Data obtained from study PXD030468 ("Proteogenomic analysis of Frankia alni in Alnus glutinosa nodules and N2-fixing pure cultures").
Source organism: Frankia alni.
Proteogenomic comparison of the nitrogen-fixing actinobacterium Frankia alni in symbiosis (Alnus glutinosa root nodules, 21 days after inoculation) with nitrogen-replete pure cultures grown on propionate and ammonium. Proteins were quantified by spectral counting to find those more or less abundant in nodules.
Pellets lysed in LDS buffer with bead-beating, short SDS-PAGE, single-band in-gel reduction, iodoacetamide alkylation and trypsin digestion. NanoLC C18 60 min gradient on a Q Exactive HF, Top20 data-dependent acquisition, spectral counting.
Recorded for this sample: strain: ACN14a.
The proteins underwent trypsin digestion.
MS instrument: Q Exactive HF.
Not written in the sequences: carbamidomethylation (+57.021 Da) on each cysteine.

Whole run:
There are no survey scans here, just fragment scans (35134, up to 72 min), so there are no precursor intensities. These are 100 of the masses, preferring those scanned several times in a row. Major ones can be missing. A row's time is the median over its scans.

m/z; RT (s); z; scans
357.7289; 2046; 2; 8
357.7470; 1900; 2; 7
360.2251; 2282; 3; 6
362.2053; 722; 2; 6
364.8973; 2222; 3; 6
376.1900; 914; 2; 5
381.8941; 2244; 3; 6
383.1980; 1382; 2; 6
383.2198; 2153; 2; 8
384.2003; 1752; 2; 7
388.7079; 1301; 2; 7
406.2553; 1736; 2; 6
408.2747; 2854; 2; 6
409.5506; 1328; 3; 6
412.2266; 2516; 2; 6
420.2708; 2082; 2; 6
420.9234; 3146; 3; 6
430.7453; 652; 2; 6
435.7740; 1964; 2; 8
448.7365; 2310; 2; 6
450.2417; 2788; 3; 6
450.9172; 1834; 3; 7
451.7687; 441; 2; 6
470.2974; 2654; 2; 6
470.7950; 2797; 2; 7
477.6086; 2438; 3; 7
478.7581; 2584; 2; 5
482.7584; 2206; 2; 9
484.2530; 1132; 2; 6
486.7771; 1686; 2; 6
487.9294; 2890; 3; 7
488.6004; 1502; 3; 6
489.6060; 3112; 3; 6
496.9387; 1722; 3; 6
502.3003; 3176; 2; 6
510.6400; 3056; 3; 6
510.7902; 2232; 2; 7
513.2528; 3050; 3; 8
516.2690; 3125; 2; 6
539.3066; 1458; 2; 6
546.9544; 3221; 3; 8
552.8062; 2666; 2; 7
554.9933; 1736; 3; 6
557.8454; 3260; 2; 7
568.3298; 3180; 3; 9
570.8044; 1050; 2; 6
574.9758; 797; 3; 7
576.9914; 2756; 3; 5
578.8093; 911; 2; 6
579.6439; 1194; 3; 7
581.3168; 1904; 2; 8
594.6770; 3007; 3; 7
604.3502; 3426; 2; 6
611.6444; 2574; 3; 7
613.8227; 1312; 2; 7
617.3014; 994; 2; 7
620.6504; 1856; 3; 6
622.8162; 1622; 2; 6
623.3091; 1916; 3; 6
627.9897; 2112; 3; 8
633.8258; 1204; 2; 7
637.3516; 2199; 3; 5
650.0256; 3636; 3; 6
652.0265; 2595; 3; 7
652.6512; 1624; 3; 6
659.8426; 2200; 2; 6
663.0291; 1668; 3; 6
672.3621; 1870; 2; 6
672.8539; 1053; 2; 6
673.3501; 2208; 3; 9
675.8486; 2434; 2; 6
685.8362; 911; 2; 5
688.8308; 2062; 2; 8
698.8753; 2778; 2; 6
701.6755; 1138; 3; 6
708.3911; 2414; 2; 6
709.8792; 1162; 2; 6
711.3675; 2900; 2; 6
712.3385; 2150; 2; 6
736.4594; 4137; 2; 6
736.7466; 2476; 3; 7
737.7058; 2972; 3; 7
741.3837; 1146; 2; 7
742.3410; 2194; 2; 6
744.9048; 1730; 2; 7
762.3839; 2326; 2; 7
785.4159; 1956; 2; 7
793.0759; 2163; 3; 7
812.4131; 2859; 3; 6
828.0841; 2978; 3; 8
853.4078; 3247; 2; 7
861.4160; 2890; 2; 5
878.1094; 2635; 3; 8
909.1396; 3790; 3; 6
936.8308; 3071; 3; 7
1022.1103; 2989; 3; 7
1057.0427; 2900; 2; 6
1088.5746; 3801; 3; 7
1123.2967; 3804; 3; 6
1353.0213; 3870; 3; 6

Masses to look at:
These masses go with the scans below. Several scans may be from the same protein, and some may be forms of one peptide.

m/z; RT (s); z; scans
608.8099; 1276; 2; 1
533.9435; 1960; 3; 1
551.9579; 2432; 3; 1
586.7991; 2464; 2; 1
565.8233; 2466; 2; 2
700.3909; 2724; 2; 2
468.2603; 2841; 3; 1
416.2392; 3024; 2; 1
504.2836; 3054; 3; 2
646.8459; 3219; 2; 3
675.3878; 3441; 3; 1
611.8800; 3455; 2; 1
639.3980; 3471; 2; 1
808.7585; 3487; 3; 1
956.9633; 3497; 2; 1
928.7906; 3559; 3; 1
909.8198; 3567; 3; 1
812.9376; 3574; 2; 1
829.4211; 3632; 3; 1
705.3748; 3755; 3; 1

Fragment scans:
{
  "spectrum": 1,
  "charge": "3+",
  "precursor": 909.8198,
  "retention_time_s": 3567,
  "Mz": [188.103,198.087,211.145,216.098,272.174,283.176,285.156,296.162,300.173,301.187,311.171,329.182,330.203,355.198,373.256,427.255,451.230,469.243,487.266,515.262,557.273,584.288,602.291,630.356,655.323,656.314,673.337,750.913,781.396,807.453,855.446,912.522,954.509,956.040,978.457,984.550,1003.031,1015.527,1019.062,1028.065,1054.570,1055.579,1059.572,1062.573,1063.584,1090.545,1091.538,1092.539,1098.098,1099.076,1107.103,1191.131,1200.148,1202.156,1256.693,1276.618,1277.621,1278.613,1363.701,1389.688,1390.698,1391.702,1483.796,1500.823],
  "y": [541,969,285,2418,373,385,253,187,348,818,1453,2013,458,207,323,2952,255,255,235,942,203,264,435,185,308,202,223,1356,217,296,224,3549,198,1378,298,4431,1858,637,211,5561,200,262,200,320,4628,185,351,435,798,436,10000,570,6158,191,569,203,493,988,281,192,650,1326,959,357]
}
Top hit: unidentified

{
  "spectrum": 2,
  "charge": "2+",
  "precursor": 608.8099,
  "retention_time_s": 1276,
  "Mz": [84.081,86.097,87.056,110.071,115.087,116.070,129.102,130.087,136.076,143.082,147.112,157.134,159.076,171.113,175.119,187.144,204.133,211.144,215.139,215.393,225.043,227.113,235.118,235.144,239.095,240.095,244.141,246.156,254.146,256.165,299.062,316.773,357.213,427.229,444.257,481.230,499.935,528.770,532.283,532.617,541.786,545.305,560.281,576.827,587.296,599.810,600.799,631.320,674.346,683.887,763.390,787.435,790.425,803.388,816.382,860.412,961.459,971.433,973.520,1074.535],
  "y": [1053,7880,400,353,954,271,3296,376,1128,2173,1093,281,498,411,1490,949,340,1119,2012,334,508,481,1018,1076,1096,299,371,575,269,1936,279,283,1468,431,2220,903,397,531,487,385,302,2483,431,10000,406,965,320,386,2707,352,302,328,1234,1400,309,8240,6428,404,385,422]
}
Top hit: AALTGEETPTAR
Match confidence: 0.99
Source protein: Magnesium chelatase (FRAAL6214, Q0RCI7)
Peak identities: 86.10: Imm-L/I | 115.09: a2 | 143.08: b2 | 159.08: internal TG | 175.12: y1 | 187.14: internal LT-28 | 215.14: internal LT | 246.16: y2 | 256.17: b3 | 357.21: b4 | 427.23: y4-17 | 444.26: y4 | 481.23: y9(2+) | 528.77: y10-18(2+) | 545.31: y5 | 599.81: prec-18(2+) | 674.35: y6 | 803.39: y7 | 860.41: y8 | 961.46: y9 | 1074.54: y10

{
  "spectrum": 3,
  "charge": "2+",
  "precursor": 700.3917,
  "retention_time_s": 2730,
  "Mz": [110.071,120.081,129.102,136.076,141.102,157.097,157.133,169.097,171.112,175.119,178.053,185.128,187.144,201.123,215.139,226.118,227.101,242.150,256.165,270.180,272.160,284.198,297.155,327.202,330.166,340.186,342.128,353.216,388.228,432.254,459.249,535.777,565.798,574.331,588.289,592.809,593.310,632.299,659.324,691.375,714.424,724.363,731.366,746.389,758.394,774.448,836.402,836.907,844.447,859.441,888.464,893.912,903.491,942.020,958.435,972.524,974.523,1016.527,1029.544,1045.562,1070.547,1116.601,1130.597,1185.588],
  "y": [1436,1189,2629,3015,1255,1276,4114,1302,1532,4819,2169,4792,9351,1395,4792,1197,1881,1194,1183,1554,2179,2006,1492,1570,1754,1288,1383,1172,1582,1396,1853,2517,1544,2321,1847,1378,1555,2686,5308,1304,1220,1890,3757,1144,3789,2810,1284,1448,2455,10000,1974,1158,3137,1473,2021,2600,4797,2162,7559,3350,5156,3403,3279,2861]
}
Top hit: LAVAAAETVAASAVR
Match confidence: 0.90
Source protein: Magnesium chelatase (FRAAL6214, Q0RCI7)
Peak identities: 157.13: a2 | 175.12: y1 | 185.13: b2 | 242.15: internal AVA | 272.16: internal TVA | 284.20: b3 | 330.17: internal ETV | 432.25: y4 | 574.33: y6 | 774.45: y8 | 903.49: y9 | 974.52: y10 | 1045.56: y11 | 1116.60: y12

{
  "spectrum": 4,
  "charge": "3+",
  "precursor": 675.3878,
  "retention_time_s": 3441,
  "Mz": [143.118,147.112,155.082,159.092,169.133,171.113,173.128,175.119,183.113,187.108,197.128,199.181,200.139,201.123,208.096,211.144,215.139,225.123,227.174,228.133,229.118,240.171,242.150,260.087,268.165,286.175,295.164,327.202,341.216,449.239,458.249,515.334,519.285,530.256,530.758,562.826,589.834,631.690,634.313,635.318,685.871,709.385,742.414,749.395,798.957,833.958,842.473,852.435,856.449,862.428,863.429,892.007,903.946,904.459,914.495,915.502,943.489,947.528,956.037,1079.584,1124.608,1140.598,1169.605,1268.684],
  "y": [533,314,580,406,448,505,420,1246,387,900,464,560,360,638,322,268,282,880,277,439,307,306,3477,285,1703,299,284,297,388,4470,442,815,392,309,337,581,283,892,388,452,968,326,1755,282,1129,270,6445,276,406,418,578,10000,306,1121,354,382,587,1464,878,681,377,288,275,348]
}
Top hit: IQVSLLNVLEERDIQVR
Match confidence: 0.99
Source protein: Magnesium chelatase (FRAAL6214, Q0RCI7)
Peak identities: 173.13: internal SL-28 | 175.12: y1 | 183.11: internal SL-18 | 187.11: internal VS | 199.18: internal LL-28 | 200.14: internal QV-28 | 201.12: internal SL | 225.12: b2-17 | 227.17: internal LL | 228.13: internal QV | 229.12: internal DI | 242.15: b2 | 327.20: internal LNV | 341.22: b3 | 458.25: y7(2+) | 515.33: y4 | 685.87: y11(2+) | 742.41: y12(2+) | 798.96: y13(2+) | 833.96: y14-17(2+) | 842.47: y14(2+) | 892.01: y15(2+) | 915.50: y7 | 947.53: y16-17(2+) | 956.04: y16(2+) | 1140.60: y9-17

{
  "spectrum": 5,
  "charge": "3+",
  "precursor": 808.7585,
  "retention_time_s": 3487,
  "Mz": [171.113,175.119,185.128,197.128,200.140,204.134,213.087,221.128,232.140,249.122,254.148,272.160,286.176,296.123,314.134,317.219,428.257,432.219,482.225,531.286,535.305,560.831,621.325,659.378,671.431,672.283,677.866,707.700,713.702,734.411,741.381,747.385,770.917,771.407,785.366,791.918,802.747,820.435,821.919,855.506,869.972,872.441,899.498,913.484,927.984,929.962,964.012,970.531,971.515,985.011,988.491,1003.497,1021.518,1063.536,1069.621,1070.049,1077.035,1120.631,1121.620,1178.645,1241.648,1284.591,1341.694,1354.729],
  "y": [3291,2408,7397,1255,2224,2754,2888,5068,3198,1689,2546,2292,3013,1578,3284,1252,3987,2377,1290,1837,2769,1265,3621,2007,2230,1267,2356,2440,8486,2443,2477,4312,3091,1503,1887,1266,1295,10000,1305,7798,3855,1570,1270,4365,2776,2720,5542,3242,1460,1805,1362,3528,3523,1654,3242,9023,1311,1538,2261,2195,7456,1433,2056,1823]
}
Top hit: LATPDTSVGDLIGDVDPVKVAEGR
Match confidence: 0.99
Source protein: Magnesium chelatase (FRAAL6214, Q0RCI7)
Peak identities: 171.11: internal IG | 175.12: y1 | 185.13: b2 | 197.13: internal PV | 213.09: internal PD | 232.14: y2 | 286.18: b3 | 296.12: internal TPD-18 | 314.13: internal TPD | 428.26: y8(2+) | 432.22: y4 | 531.29: y5 | 535.31: y10(2+) | 621.33: y12(2+) | 659.38: y6 | 677.87: y13(2+) | 713.70: y21(3+) | 734.41: y14(2+) | 747.39: y22(3+) | 791.92: y15(2+) | 802.75: prec-18(3+) | 820.44: y16(2+) | 855.51: y8 | 869.97: y17(2+) | 913.48: y18(2+) | 964.01: y19(2+) | 970.53: y9 | 1021.52: y20(2+) | 1070.05: y21(2+) | 1241.65: y12 | 1354.73: y13

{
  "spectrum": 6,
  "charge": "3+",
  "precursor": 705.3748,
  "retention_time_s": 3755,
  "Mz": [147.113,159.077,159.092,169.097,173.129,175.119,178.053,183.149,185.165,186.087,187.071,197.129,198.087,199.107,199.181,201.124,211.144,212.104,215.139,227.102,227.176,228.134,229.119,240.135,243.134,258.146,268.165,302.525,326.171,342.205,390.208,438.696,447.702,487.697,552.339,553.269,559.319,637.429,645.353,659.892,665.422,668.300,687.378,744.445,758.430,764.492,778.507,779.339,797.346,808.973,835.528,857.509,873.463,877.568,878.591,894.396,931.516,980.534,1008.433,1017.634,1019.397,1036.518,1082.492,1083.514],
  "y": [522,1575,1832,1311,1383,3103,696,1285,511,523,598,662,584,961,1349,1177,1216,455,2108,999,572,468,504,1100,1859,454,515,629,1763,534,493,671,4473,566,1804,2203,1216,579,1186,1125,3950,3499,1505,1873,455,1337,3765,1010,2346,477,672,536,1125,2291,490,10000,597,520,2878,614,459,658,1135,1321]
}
Top hit: LPLDLLLVASANPEDYTNR
Match confidence: 0.99
Source protein: Magnesium chelatase (FRAAL6214, Q0RCI7)
Peak identities: 159.08: internal AS | 175.12: y1 | 183.15: a2 | 186.09: internal AN | 199.11: internal PE-28 | 199.18: internal LL-28 | 201.12: internal LD-28 | 211.14: b2 | 212.10: internal NP | 227.10: internal PE | 227.18: internal LL | 229.12: internal LD | 240.14: internal VAS-18 | 258.15: internal VAS | 326.17: internal PLD | 390.21: y3 | 438.70: y7-18(2+) | 447.70: y7(2+) | 552.34: b5 | 553.27: y4 | 637.43: a6 | 665.42: b6 | 668.30: y5 | 778.51: b7 | 779.34: y6-18 | 797.35: y6 | 877.57: b8 | 894.40: y7 | 1008.43: y8 | 1017.63: b10-18

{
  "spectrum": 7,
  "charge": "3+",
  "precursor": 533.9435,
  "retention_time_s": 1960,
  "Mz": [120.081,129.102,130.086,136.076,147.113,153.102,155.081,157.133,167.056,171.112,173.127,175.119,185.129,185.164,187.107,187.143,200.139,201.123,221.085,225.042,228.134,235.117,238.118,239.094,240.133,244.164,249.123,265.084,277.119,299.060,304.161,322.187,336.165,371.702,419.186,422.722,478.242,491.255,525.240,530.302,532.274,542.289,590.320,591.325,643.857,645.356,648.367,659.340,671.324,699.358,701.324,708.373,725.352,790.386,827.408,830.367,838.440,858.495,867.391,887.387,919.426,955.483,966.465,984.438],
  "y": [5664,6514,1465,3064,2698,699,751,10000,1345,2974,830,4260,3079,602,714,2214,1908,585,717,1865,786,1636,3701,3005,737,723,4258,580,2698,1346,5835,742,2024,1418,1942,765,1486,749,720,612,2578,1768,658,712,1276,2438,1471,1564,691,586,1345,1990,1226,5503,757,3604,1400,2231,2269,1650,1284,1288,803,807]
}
Top hit: AIHPHDVGQLLDER
Match confidence: 0.90
Source protein: Cysteine desulfurase (csdB, Q0RH33)
Peak identities: 157.13: a2 | 175.12: y1 | 185.13: b2 | 304.16: y2 | 322.19: b3 | 336.17: b6(2+) | 419.19: y3 | 478.24: b9(2+) | 532.27: y4 | 591.33: b11(2+) | 645.36: y5 | 671.32: b6 | 699.36: y12-18(2+) | 827.41: b8 | 955.48: b9

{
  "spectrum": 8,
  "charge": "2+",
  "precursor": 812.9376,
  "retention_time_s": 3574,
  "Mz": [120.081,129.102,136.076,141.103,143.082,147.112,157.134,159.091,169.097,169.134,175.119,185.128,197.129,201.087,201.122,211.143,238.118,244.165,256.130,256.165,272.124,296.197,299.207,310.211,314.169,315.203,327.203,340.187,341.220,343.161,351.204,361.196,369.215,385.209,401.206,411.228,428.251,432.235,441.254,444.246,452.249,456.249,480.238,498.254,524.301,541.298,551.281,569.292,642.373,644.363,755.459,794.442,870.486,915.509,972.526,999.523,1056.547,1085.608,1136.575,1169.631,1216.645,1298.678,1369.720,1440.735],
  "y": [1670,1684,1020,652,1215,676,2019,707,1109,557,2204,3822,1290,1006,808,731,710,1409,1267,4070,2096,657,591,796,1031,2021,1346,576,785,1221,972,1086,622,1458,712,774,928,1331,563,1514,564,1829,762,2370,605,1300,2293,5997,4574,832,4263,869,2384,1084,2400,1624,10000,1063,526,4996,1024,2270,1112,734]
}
Top hit: ALAAELGEDLPIAWR
Match confidence: 0.99
Source protein: Magnesium chelatase (FRAAL6214, Q0RCI7)
Peak identities: 143.08: internal AA | 157.13: a2 | 159.09: Imm-W | 175.12: y1 | 185.13: b2 | 201.09: internal AE | 211.14: internal LP | 256.17: b3 | 272.12: internal AAE | 299.21: a4 | 314.17: internal AEL | 327.20: b4 | 361.20: y2 | 385.21: internal LAAE | 428.25: a5 | 432.24: y3 | 456.25: b5 | 642.37: y5 | 755.46: y6 | 870.49: y7 | 999.52: y8 | 1056.55: y9 | 1169.63: y10 | 1298.68: y11 | 1369.72: y12 | 1440.74: y13

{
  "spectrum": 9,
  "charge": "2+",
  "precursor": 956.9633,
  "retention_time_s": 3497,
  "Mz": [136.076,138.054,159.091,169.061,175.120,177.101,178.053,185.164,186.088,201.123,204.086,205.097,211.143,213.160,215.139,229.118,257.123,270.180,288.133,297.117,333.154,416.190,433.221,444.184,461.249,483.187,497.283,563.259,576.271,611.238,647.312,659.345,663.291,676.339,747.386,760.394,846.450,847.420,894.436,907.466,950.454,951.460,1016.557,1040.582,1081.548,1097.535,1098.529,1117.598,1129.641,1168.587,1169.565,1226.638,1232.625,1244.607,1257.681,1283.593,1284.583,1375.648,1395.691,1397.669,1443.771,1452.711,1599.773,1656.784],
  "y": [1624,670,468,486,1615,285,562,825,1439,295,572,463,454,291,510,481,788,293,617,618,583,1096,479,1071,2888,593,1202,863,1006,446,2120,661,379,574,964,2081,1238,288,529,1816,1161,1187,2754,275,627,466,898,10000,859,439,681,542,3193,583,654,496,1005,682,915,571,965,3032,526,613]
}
Top hit: GQAGFGYDPLFLADGQTR
Match confidence: 0.99
Source protein: dITP/XTP pyrophosphatase (FRAAL1502, Q0RQL6)
Peak identities: 136.08: Imm-Y | 169.06: b2-17 | 175.12: y1 | 177.10: internal GF-28 | 186.09: b2 | 205.10: internal GF | 211.14: internal PL | 257.12: b3 | 297.12: b4-17 | 333.15: internal AGFG | 444.18: b5-17 | 461.25: y4 | 483.19: internal FGYD | 576.27: y5 | 647.31: y6 | 663.29: b7-18 | 760.39: y7 | 907.47: y8 | 1117.60: y10 | 1232.63: y11 | 1395.69: y12 | 1452.71: y13 | 1599.77: y14 | 1656.78: y15

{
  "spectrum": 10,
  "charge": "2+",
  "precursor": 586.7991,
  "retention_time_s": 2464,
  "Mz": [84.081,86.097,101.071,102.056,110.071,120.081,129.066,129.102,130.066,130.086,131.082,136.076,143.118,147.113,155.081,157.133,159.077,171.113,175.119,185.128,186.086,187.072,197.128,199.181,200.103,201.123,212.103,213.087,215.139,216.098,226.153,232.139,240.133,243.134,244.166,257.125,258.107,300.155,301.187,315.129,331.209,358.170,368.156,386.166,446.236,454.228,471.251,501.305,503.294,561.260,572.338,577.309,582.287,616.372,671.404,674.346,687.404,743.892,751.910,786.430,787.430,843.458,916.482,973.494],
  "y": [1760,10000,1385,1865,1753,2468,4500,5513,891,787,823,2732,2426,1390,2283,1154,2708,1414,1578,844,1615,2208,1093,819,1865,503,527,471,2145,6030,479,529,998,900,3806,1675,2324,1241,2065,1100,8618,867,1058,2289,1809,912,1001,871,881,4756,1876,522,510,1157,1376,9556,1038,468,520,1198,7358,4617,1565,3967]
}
Top hit: AGAGEILDDVRG
Match confidence: 0.99
Source protein: tRNA adenosine deaminase-associated protein (FRAAL0636, Q0RSZ3)
Peak identities: 86.10: Imm-L/I | 101.07: a2 | 102.06: Imm-E | 129.07: b2 | 159.08: internal GE-28 | 186.09: internal GAG | 187.07: internal GE | 200.10: b3 | 215.14: internal EI-28 | 232.14: y2 | 243.13: internal EI | 257.13: b4 | 258.11: internal AGE | 300.16: internal GEI | 315.13: internal GAGE | 331.21: y3 | 358.17: a5 | 368.16: b5-18 | 386.17: b5 | 446.24: y4 | 561.26: y5 | 674.35: y6 | 787.43: y7 | 973.49: y9

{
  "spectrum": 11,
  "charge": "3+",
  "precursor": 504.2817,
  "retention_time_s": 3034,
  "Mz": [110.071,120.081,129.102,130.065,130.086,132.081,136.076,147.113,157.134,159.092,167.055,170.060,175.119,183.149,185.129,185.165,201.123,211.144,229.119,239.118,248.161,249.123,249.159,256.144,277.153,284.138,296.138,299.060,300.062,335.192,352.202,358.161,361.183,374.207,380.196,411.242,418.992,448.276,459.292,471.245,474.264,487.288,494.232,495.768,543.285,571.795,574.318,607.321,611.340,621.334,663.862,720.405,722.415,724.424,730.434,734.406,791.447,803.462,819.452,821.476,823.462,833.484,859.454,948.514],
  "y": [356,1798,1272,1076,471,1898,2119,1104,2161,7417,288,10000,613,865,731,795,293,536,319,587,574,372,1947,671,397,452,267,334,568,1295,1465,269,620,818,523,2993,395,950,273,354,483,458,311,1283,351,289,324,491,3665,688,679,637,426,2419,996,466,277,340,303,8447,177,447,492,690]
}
Top hit: AILAGHDIVFLGER
Match confidence: 0.99
Source protein: Magnesium chelatase (FRAAL6214, Q0RCI7)
Peak identities: 110.07: Imm-H | 120.08: Imm-F | 157.13: a2 | 175.12: y1 | 185.13: b2 | 361.18: y3 | 474.26: y4 | 543.29: y9(2+) | 571.80: y10(2+) | 607.32: y11(2+) | 621.33: y5 | 663.86: y12(2+) | 720.41: y6 | 791.45: b8 | 833.48: y7 | 948.51: y8

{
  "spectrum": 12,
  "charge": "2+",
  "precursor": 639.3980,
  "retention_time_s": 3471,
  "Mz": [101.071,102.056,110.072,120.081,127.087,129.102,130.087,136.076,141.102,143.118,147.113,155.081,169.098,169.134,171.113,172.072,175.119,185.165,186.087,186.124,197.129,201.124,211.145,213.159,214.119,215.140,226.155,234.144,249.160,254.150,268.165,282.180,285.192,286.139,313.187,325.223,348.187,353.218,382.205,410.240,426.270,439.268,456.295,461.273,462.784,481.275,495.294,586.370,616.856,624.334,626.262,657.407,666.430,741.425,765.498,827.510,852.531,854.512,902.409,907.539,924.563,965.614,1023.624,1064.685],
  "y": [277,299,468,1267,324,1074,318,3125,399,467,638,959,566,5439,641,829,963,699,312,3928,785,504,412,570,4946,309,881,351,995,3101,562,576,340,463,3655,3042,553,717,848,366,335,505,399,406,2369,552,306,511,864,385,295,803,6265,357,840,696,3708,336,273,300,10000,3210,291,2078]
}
Top hit: VGPVPGLAAILNR via the M+1 peak
Match confidence: 0.90
Source protein: Magnesium chelatase (FRAAL6214, Q0RCI7)
Peak identities: 129.10: a2 | 175.12: y1 | 226.16: a3 | 254.15: b3 | 268.17: internal PGL | 313.19: internal GLAA | 325.22: a4 | 353.22: b4 | 410.24: internal PGLAA | 462.78: y9(2+) | 586.37: y5 | 657.41: y6 | 827.51: y8 | 907.54: y9-17 | 924.56: y9 | 1023.62: y10

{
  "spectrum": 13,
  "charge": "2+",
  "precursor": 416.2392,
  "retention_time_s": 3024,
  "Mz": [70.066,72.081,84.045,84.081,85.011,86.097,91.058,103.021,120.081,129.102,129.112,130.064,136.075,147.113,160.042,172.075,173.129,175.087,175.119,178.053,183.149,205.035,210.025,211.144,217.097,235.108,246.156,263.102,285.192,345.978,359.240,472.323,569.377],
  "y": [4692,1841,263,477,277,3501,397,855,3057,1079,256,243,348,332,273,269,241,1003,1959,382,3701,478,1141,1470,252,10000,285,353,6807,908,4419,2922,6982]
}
Top hit: DFPILAR
Match confidence: 0.95
Source protein: Cysteine desulfurase (csdB, Q0RH33)
Peak identities: 70.07: Imm-P | 86.10: Imm-L/I | 120.08: Imm-F | 129.11: Imm-R | 175.12: y1 | 183.15: internal PI-28 | 211.14: internal PI | 235.11: a2 | 246.16: y2 | 263.10: b2 | 285.19: y5(2+) | 359.24: y3 | 472.32: y4 | 569.38: y5

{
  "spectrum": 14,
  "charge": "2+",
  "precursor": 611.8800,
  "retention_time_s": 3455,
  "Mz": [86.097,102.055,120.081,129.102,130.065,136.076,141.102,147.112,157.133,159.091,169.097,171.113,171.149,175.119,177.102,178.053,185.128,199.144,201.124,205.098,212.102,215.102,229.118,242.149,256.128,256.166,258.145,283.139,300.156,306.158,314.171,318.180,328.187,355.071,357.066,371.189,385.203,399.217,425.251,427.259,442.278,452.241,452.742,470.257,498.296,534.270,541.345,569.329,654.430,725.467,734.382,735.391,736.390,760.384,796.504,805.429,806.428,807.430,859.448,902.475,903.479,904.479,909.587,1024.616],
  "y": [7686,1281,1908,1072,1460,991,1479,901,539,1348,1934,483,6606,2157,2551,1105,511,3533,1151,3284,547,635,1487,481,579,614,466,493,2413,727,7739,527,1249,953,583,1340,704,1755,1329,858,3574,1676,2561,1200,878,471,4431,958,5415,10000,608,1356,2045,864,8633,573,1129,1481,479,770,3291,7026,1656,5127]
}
Top hit: VVDLAAIVPAVR
Match confidence: 0.99
Source protein: Magnesium chelatase (FRAAL6214, Q0RCI7)
Peak identities: 86.10: Imm-L/I | 141.10: internal PA-28 | 157.13: internal LA-28 | 169.10: internal PA | 171.11: internal AV | 171.15: a2 | 175.12: y1 | 185.13: internal LA | 199.14: b2 | 201.12: internal DL-28 | 215.10: internal VD | 229.12: internal DL | 256.17: internal LAA | 300.16: internal DLA | 314.17: b3 | 328.19: internal VDL | 425.25: y4-17 | 427.26: b4 | 442.28: y4 | 498.30: b5 | 541.35: y5 | 569.33: b6 | 654.43: y6 | 725.47: y7 | 796.50: y8 | 909.59: y9 | 1024.62: y10
Probable co-eluting peptide: GFLPASLVEMR/2 at m/z 610.33, with 205.10: b2 | 306.16: y2 | 318.18: b3 | 534.27: y4 | 734.38: y6 | 805.43: y7 | 902.48: y8

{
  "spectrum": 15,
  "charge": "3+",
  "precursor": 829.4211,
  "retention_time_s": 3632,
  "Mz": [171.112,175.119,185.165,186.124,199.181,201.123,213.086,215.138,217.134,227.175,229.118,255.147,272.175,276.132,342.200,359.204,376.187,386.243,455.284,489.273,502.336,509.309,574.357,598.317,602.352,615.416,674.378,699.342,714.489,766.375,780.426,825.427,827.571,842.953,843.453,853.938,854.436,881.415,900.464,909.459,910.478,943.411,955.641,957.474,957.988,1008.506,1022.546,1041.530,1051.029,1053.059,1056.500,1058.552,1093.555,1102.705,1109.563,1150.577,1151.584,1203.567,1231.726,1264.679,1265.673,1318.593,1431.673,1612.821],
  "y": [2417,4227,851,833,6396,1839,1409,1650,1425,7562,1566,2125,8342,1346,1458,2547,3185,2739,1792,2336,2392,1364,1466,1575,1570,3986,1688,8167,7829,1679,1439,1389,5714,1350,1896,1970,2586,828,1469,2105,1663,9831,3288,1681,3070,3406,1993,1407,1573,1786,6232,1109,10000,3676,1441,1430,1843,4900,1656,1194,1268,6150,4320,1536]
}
Top hit: WIGLTDDGRLNLDNLDAVITDR via the M+1 peak
Match confidence: 0.90
Source protein: Cysteine desulfurase (csdB, Q0RH33)
Peak identities: 175.12: y1 | 272.18: a2 | 674.38: y6 | 842.95: y15(2+) | 843.45: y15(2+) 13C | 900.46: y16(2+) | 957.99: y17(2+) | 1008.51: y18(2+) | 1093.56: y20(2+) | 1109.56: b10-18

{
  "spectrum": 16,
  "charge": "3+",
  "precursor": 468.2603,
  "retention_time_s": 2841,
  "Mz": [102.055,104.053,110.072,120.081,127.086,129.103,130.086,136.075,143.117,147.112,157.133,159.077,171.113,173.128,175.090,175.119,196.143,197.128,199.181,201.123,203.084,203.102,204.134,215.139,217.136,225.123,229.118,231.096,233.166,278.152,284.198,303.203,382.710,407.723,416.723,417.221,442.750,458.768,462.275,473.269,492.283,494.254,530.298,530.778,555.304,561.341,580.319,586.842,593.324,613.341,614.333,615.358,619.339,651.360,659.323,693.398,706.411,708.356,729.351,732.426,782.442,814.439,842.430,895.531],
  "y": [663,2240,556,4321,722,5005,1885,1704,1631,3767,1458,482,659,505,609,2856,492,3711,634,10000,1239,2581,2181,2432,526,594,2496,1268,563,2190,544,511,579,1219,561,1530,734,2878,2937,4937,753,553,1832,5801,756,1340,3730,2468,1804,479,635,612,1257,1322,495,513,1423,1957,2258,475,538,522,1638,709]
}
Top hit: TELRDNLVALMK
Match confidence: 0.99
Source protein: Magnesium chelatase (FRAAL6214, Q0RCI7)
Peak identities: 102.06: Imm-E | 104.05: Imm-M | 129.10: y1-18 | 130.09: y1-17 | 147.11: y1 | 203.10: a2 | 231.10: b2 | 278.15: y2 | 284.20: internal LVA | 462.28: y4 | 530.30: y9(2+) | 561.34: y5 | 586.84: y10(2+) | 651.36: y11(2+) | 729.35: b6 | 814.44: a7 | 842.43: b7

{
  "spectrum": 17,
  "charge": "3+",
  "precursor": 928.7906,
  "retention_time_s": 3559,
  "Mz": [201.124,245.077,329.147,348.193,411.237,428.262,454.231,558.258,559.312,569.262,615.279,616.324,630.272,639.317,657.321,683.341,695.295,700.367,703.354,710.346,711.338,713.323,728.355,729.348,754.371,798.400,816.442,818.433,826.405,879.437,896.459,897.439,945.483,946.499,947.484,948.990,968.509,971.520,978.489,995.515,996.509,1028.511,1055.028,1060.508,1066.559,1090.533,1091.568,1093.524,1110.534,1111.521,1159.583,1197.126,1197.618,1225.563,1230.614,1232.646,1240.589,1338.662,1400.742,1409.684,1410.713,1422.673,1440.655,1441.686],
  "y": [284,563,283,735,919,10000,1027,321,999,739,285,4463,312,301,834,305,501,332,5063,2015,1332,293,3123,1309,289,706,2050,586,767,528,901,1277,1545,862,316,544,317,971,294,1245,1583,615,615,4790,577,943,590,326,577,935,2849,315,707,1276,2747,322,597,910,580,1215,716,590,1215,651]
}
Top hit: AAADQTGLPAVADDSGLAVDELSGMPGVR via the M+1 peak
Match confidence: 0.99
Source protein: dITP/XTP pyrophosphatase (FRAAL1502, Q0RQL6)
Peak identities: 201.12: internal LS | 245.08: internal DE | 329.15: b4 | 411.24: y4-17 | 428.26: y4 | 454.23: internal PAVAD | 558.26: b6 | 559.31: y5 | 569.26: internal PAVADD | 615.28: b7 | 616.32: y6 | 700.37: a8 | 703.35: y7 | 710.35: b8-18 | 711.34: b8-17 | 728.36: b8 | 816.44: y8 | 879.44: b10-17 | 896.46: b10 | 945.48: y9 | 978.49: b11-17 | 995.52: b11 | 1028.51: y21(2+) | 1060.51: y10 | 1066.56: b12 | 1159.58: y11 | 1230.61: y12 | 1400.74: y14 | 1422.67: b16-18 | 1440.66: b16

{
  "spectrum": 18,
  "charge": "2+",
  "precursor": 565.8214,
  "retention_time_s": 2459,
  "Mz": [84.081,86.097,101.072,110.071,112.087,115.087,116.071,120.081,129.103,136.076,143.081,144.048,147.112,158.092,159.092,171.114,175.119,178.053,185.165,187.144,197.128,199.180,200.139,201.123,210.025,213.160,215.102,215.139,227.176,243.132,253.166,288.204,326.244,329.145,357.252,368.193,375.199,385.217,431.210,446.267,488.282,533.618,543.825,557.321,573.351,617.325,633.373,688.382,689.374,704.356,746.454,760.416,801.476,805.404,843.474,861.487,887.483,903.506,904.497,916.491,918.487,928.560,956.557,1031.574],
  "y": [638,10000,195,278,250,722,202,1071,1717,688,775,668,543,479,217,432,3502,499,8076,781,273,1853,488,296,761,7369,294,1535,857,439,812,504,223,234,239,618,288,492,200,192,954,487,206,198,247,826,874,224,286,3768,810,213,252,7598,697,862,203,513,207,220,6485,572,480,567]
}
Top hit: VLITSELAER
Match confidence: 0.90
Source protein: tRNA adenosine deaminase-associated protein (FRAAL0636, Q0RSZ3)
Peak identities: 86.10: Imm-L/I | 112.09: Imm-R-17 | 158.09: y1-17 | 175.12: y1 | 185.17: a2 | 187.14: internal IT-28 | 197.13: internal IT-18 | 199.18: internal LI-28 | 213.16: b2 | 215.14: internal IT | 227.18: internal LI | 243.13: internal EL | 326.24: b3 | 375.20: y3 | 488.28: y4 | 617.33: y5 | 704.36: y6 | 805.40: y7 | 918.49: y8 | 1031.57: y9

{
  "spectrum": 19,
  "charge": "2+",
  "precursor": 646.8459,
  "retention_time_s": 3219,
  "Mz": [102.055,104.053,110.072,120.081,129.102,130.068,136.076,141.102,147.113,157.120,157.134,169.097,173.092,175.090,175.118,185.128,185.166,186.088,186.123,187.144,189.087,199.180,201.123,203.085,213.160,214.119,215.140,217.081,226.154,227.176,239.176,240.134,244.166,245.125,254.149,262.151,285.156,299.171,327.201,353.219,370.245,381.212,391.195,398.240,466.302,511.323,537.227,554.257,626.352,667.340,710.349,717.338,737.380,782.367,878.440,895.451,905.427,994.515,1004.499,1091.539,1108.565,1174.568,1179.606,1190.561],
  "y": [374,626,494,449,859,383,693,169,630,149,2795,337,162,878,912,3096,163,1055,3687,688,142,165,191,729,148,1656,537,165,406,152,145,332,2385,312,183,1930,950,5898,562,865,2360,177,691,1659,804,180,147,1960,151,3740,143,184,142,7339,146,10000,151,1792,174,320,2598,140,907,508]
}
Top hit: no reliable match

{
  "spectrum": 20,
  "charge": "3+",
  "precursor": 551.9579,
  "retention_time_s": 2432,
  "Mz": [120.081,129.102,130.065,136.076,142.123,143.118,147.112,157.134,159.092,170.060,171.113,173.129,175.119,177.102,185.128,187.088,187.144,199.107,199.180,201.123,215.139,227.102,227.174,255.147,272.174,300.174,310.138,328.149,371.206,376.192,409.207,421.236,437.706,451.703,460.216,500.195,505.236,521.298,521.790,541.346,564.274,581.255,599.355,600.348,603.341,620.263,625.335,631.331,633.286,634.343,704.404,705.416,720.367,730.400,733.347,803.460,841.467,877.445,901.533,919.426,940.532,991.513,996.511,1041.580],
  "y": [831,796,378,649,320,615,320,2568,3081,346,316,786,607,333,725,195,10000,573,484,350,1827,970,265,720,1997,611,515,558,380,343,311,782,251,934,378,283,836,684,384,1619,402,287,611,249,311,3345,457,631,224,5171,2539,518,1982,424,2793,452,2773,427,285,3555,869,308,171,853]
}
Top hit: TLGDPETVHYGLVPR
Match confidence: 0.99
Source protein: Magnesium chelatase (FRAAL6214, Q0RCI7)
Peak identities: 136.08: Imm-Y | 143.12: internal LG-28 | 171.11: internal LG | 173.13: internal TV-28 | 175.12: y1 | 187.14: a2 | 199.11: internal PE-28 | 201.12: internal TV | 215.14: b2 | 227.10: internal PE | 255.15: y2-17 | 272.17: y2 | 310.14: internal PET-18 | 328.15: internal PET | 421.24: y7(2+) | 521.30: y9(2+) | 541.35: y5 | 564.27: internal PETVH | 625.34: y11-18(2+) | 634.34: y11(2+) | 704.40: y6 | 720.37: y13(2+) | 841.47: y7 | 940.53: y8 | 1041.58: y9
Probable co-eluting peptide: AIWLDENSR/2 at m/z 552.28, with 185.13: b2 | 371.21: b3 | 376.19: y3 | 505.24: y4 | 620.26: y5 | 733.35: y6 | 919.43: y7

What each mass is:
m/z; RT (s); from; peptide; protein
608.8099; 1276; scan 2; AALTGEETPTAR; Magnesium chelatase (Q0RCI7)
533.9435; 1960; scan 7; AIHPHDVGQLLDER; csdB
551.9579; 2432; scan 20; TLGDPETVHYGLVPR; Magnesium chelatase (Q0RCI7)
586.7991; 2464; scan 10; AGAGEILDDVRG; tRNA adenosine deaminase-associated protein (Q0RSZ3)
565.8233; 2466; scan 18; VLITSELAER; tRNA adenosine deaminase-associated protein (Q0RSZ3)
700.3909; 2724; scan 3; LAVAAAETVAASAVR; Magnesium chelatase (Q0RCI7)
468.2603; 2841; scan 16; TELRDNLVALMK; Magnesium chelatase (Q0RCI7)
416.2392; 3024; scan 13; DFPILAR; csdB
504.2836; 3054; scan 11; AILAGHDIVFLGER; Magnesium chelatase (Q0RCI7)
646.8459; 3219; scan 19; not assigned; -
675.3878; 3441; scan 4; IQVSLLNVLEERDIQVR; Magnesium chelatase (Q0RCI7)
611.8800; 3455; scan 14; VVDLAAIVPAVR; Magnesium chelatase (Q0RCI7)
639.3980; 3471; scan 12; VGPVPGLAAILNR via the M+1 peak; Magnesium chelatase (Q0RCI7)
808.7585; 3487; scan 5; LATPDTSVGDLIGDVDPVKVAEGR; Magnesium chelatase (Q0RCI7)
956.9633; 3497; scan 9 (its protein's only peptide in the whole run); GQAGFGYDPLFLADGQTR; FRAAL1502 (rests on one peptide)
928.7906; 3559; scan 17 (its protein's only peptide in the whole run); AAADQTGLPAVADDSGLAVDELSGMPGVR via the M+1 peak; FRAAL1502 (rests on one peptide)
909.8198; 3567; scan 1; not assigned; -
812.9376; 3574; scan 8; ALAAELGEDLPIAWR; Magnesium chelatase (Q0RCI7)
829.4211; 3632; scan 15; WIGLTDDGRLNLDNLDAVITDR via the M+1 peak; csdB
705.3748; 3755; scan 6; LPLDLLLVASANPEDYTNR; Magnesium chelatase (Q0RCI7)

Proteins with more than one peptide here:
- Scans 2, 3, 4, 5, 6, 8, 11, 12, 14, 16 and 20: 11 peptides of Magnesium chelatase (FRAAL6214, Q0RCI7). These scans cover residues 16-27, 50-63, 104-118, 128-166, 184-200, 206-224, 303-317, 319-342 and 408-420 of its 462 residues.
- Scans 7, 13 and 15: 3 peptides of Cysteine desulfurase (csdB, Q0RH33). These scans cover residues 32-38, 175-196 and 380-393 of its 446 residues.
- Scans 9 and 17: 2 peptides of dITP/XTP pyrophosphatase (FRAAL1502, Q0RQL6). These scans cover residues 55-83 and 152-169 of its 202 residues.
- Scans 10 and 18: 2 peptides of tRNA adenosine deaminase-associated protein (FRAAL0636, Q0RSZ3). These scans cover residues 75-84 and 153-164 of its 164 residues.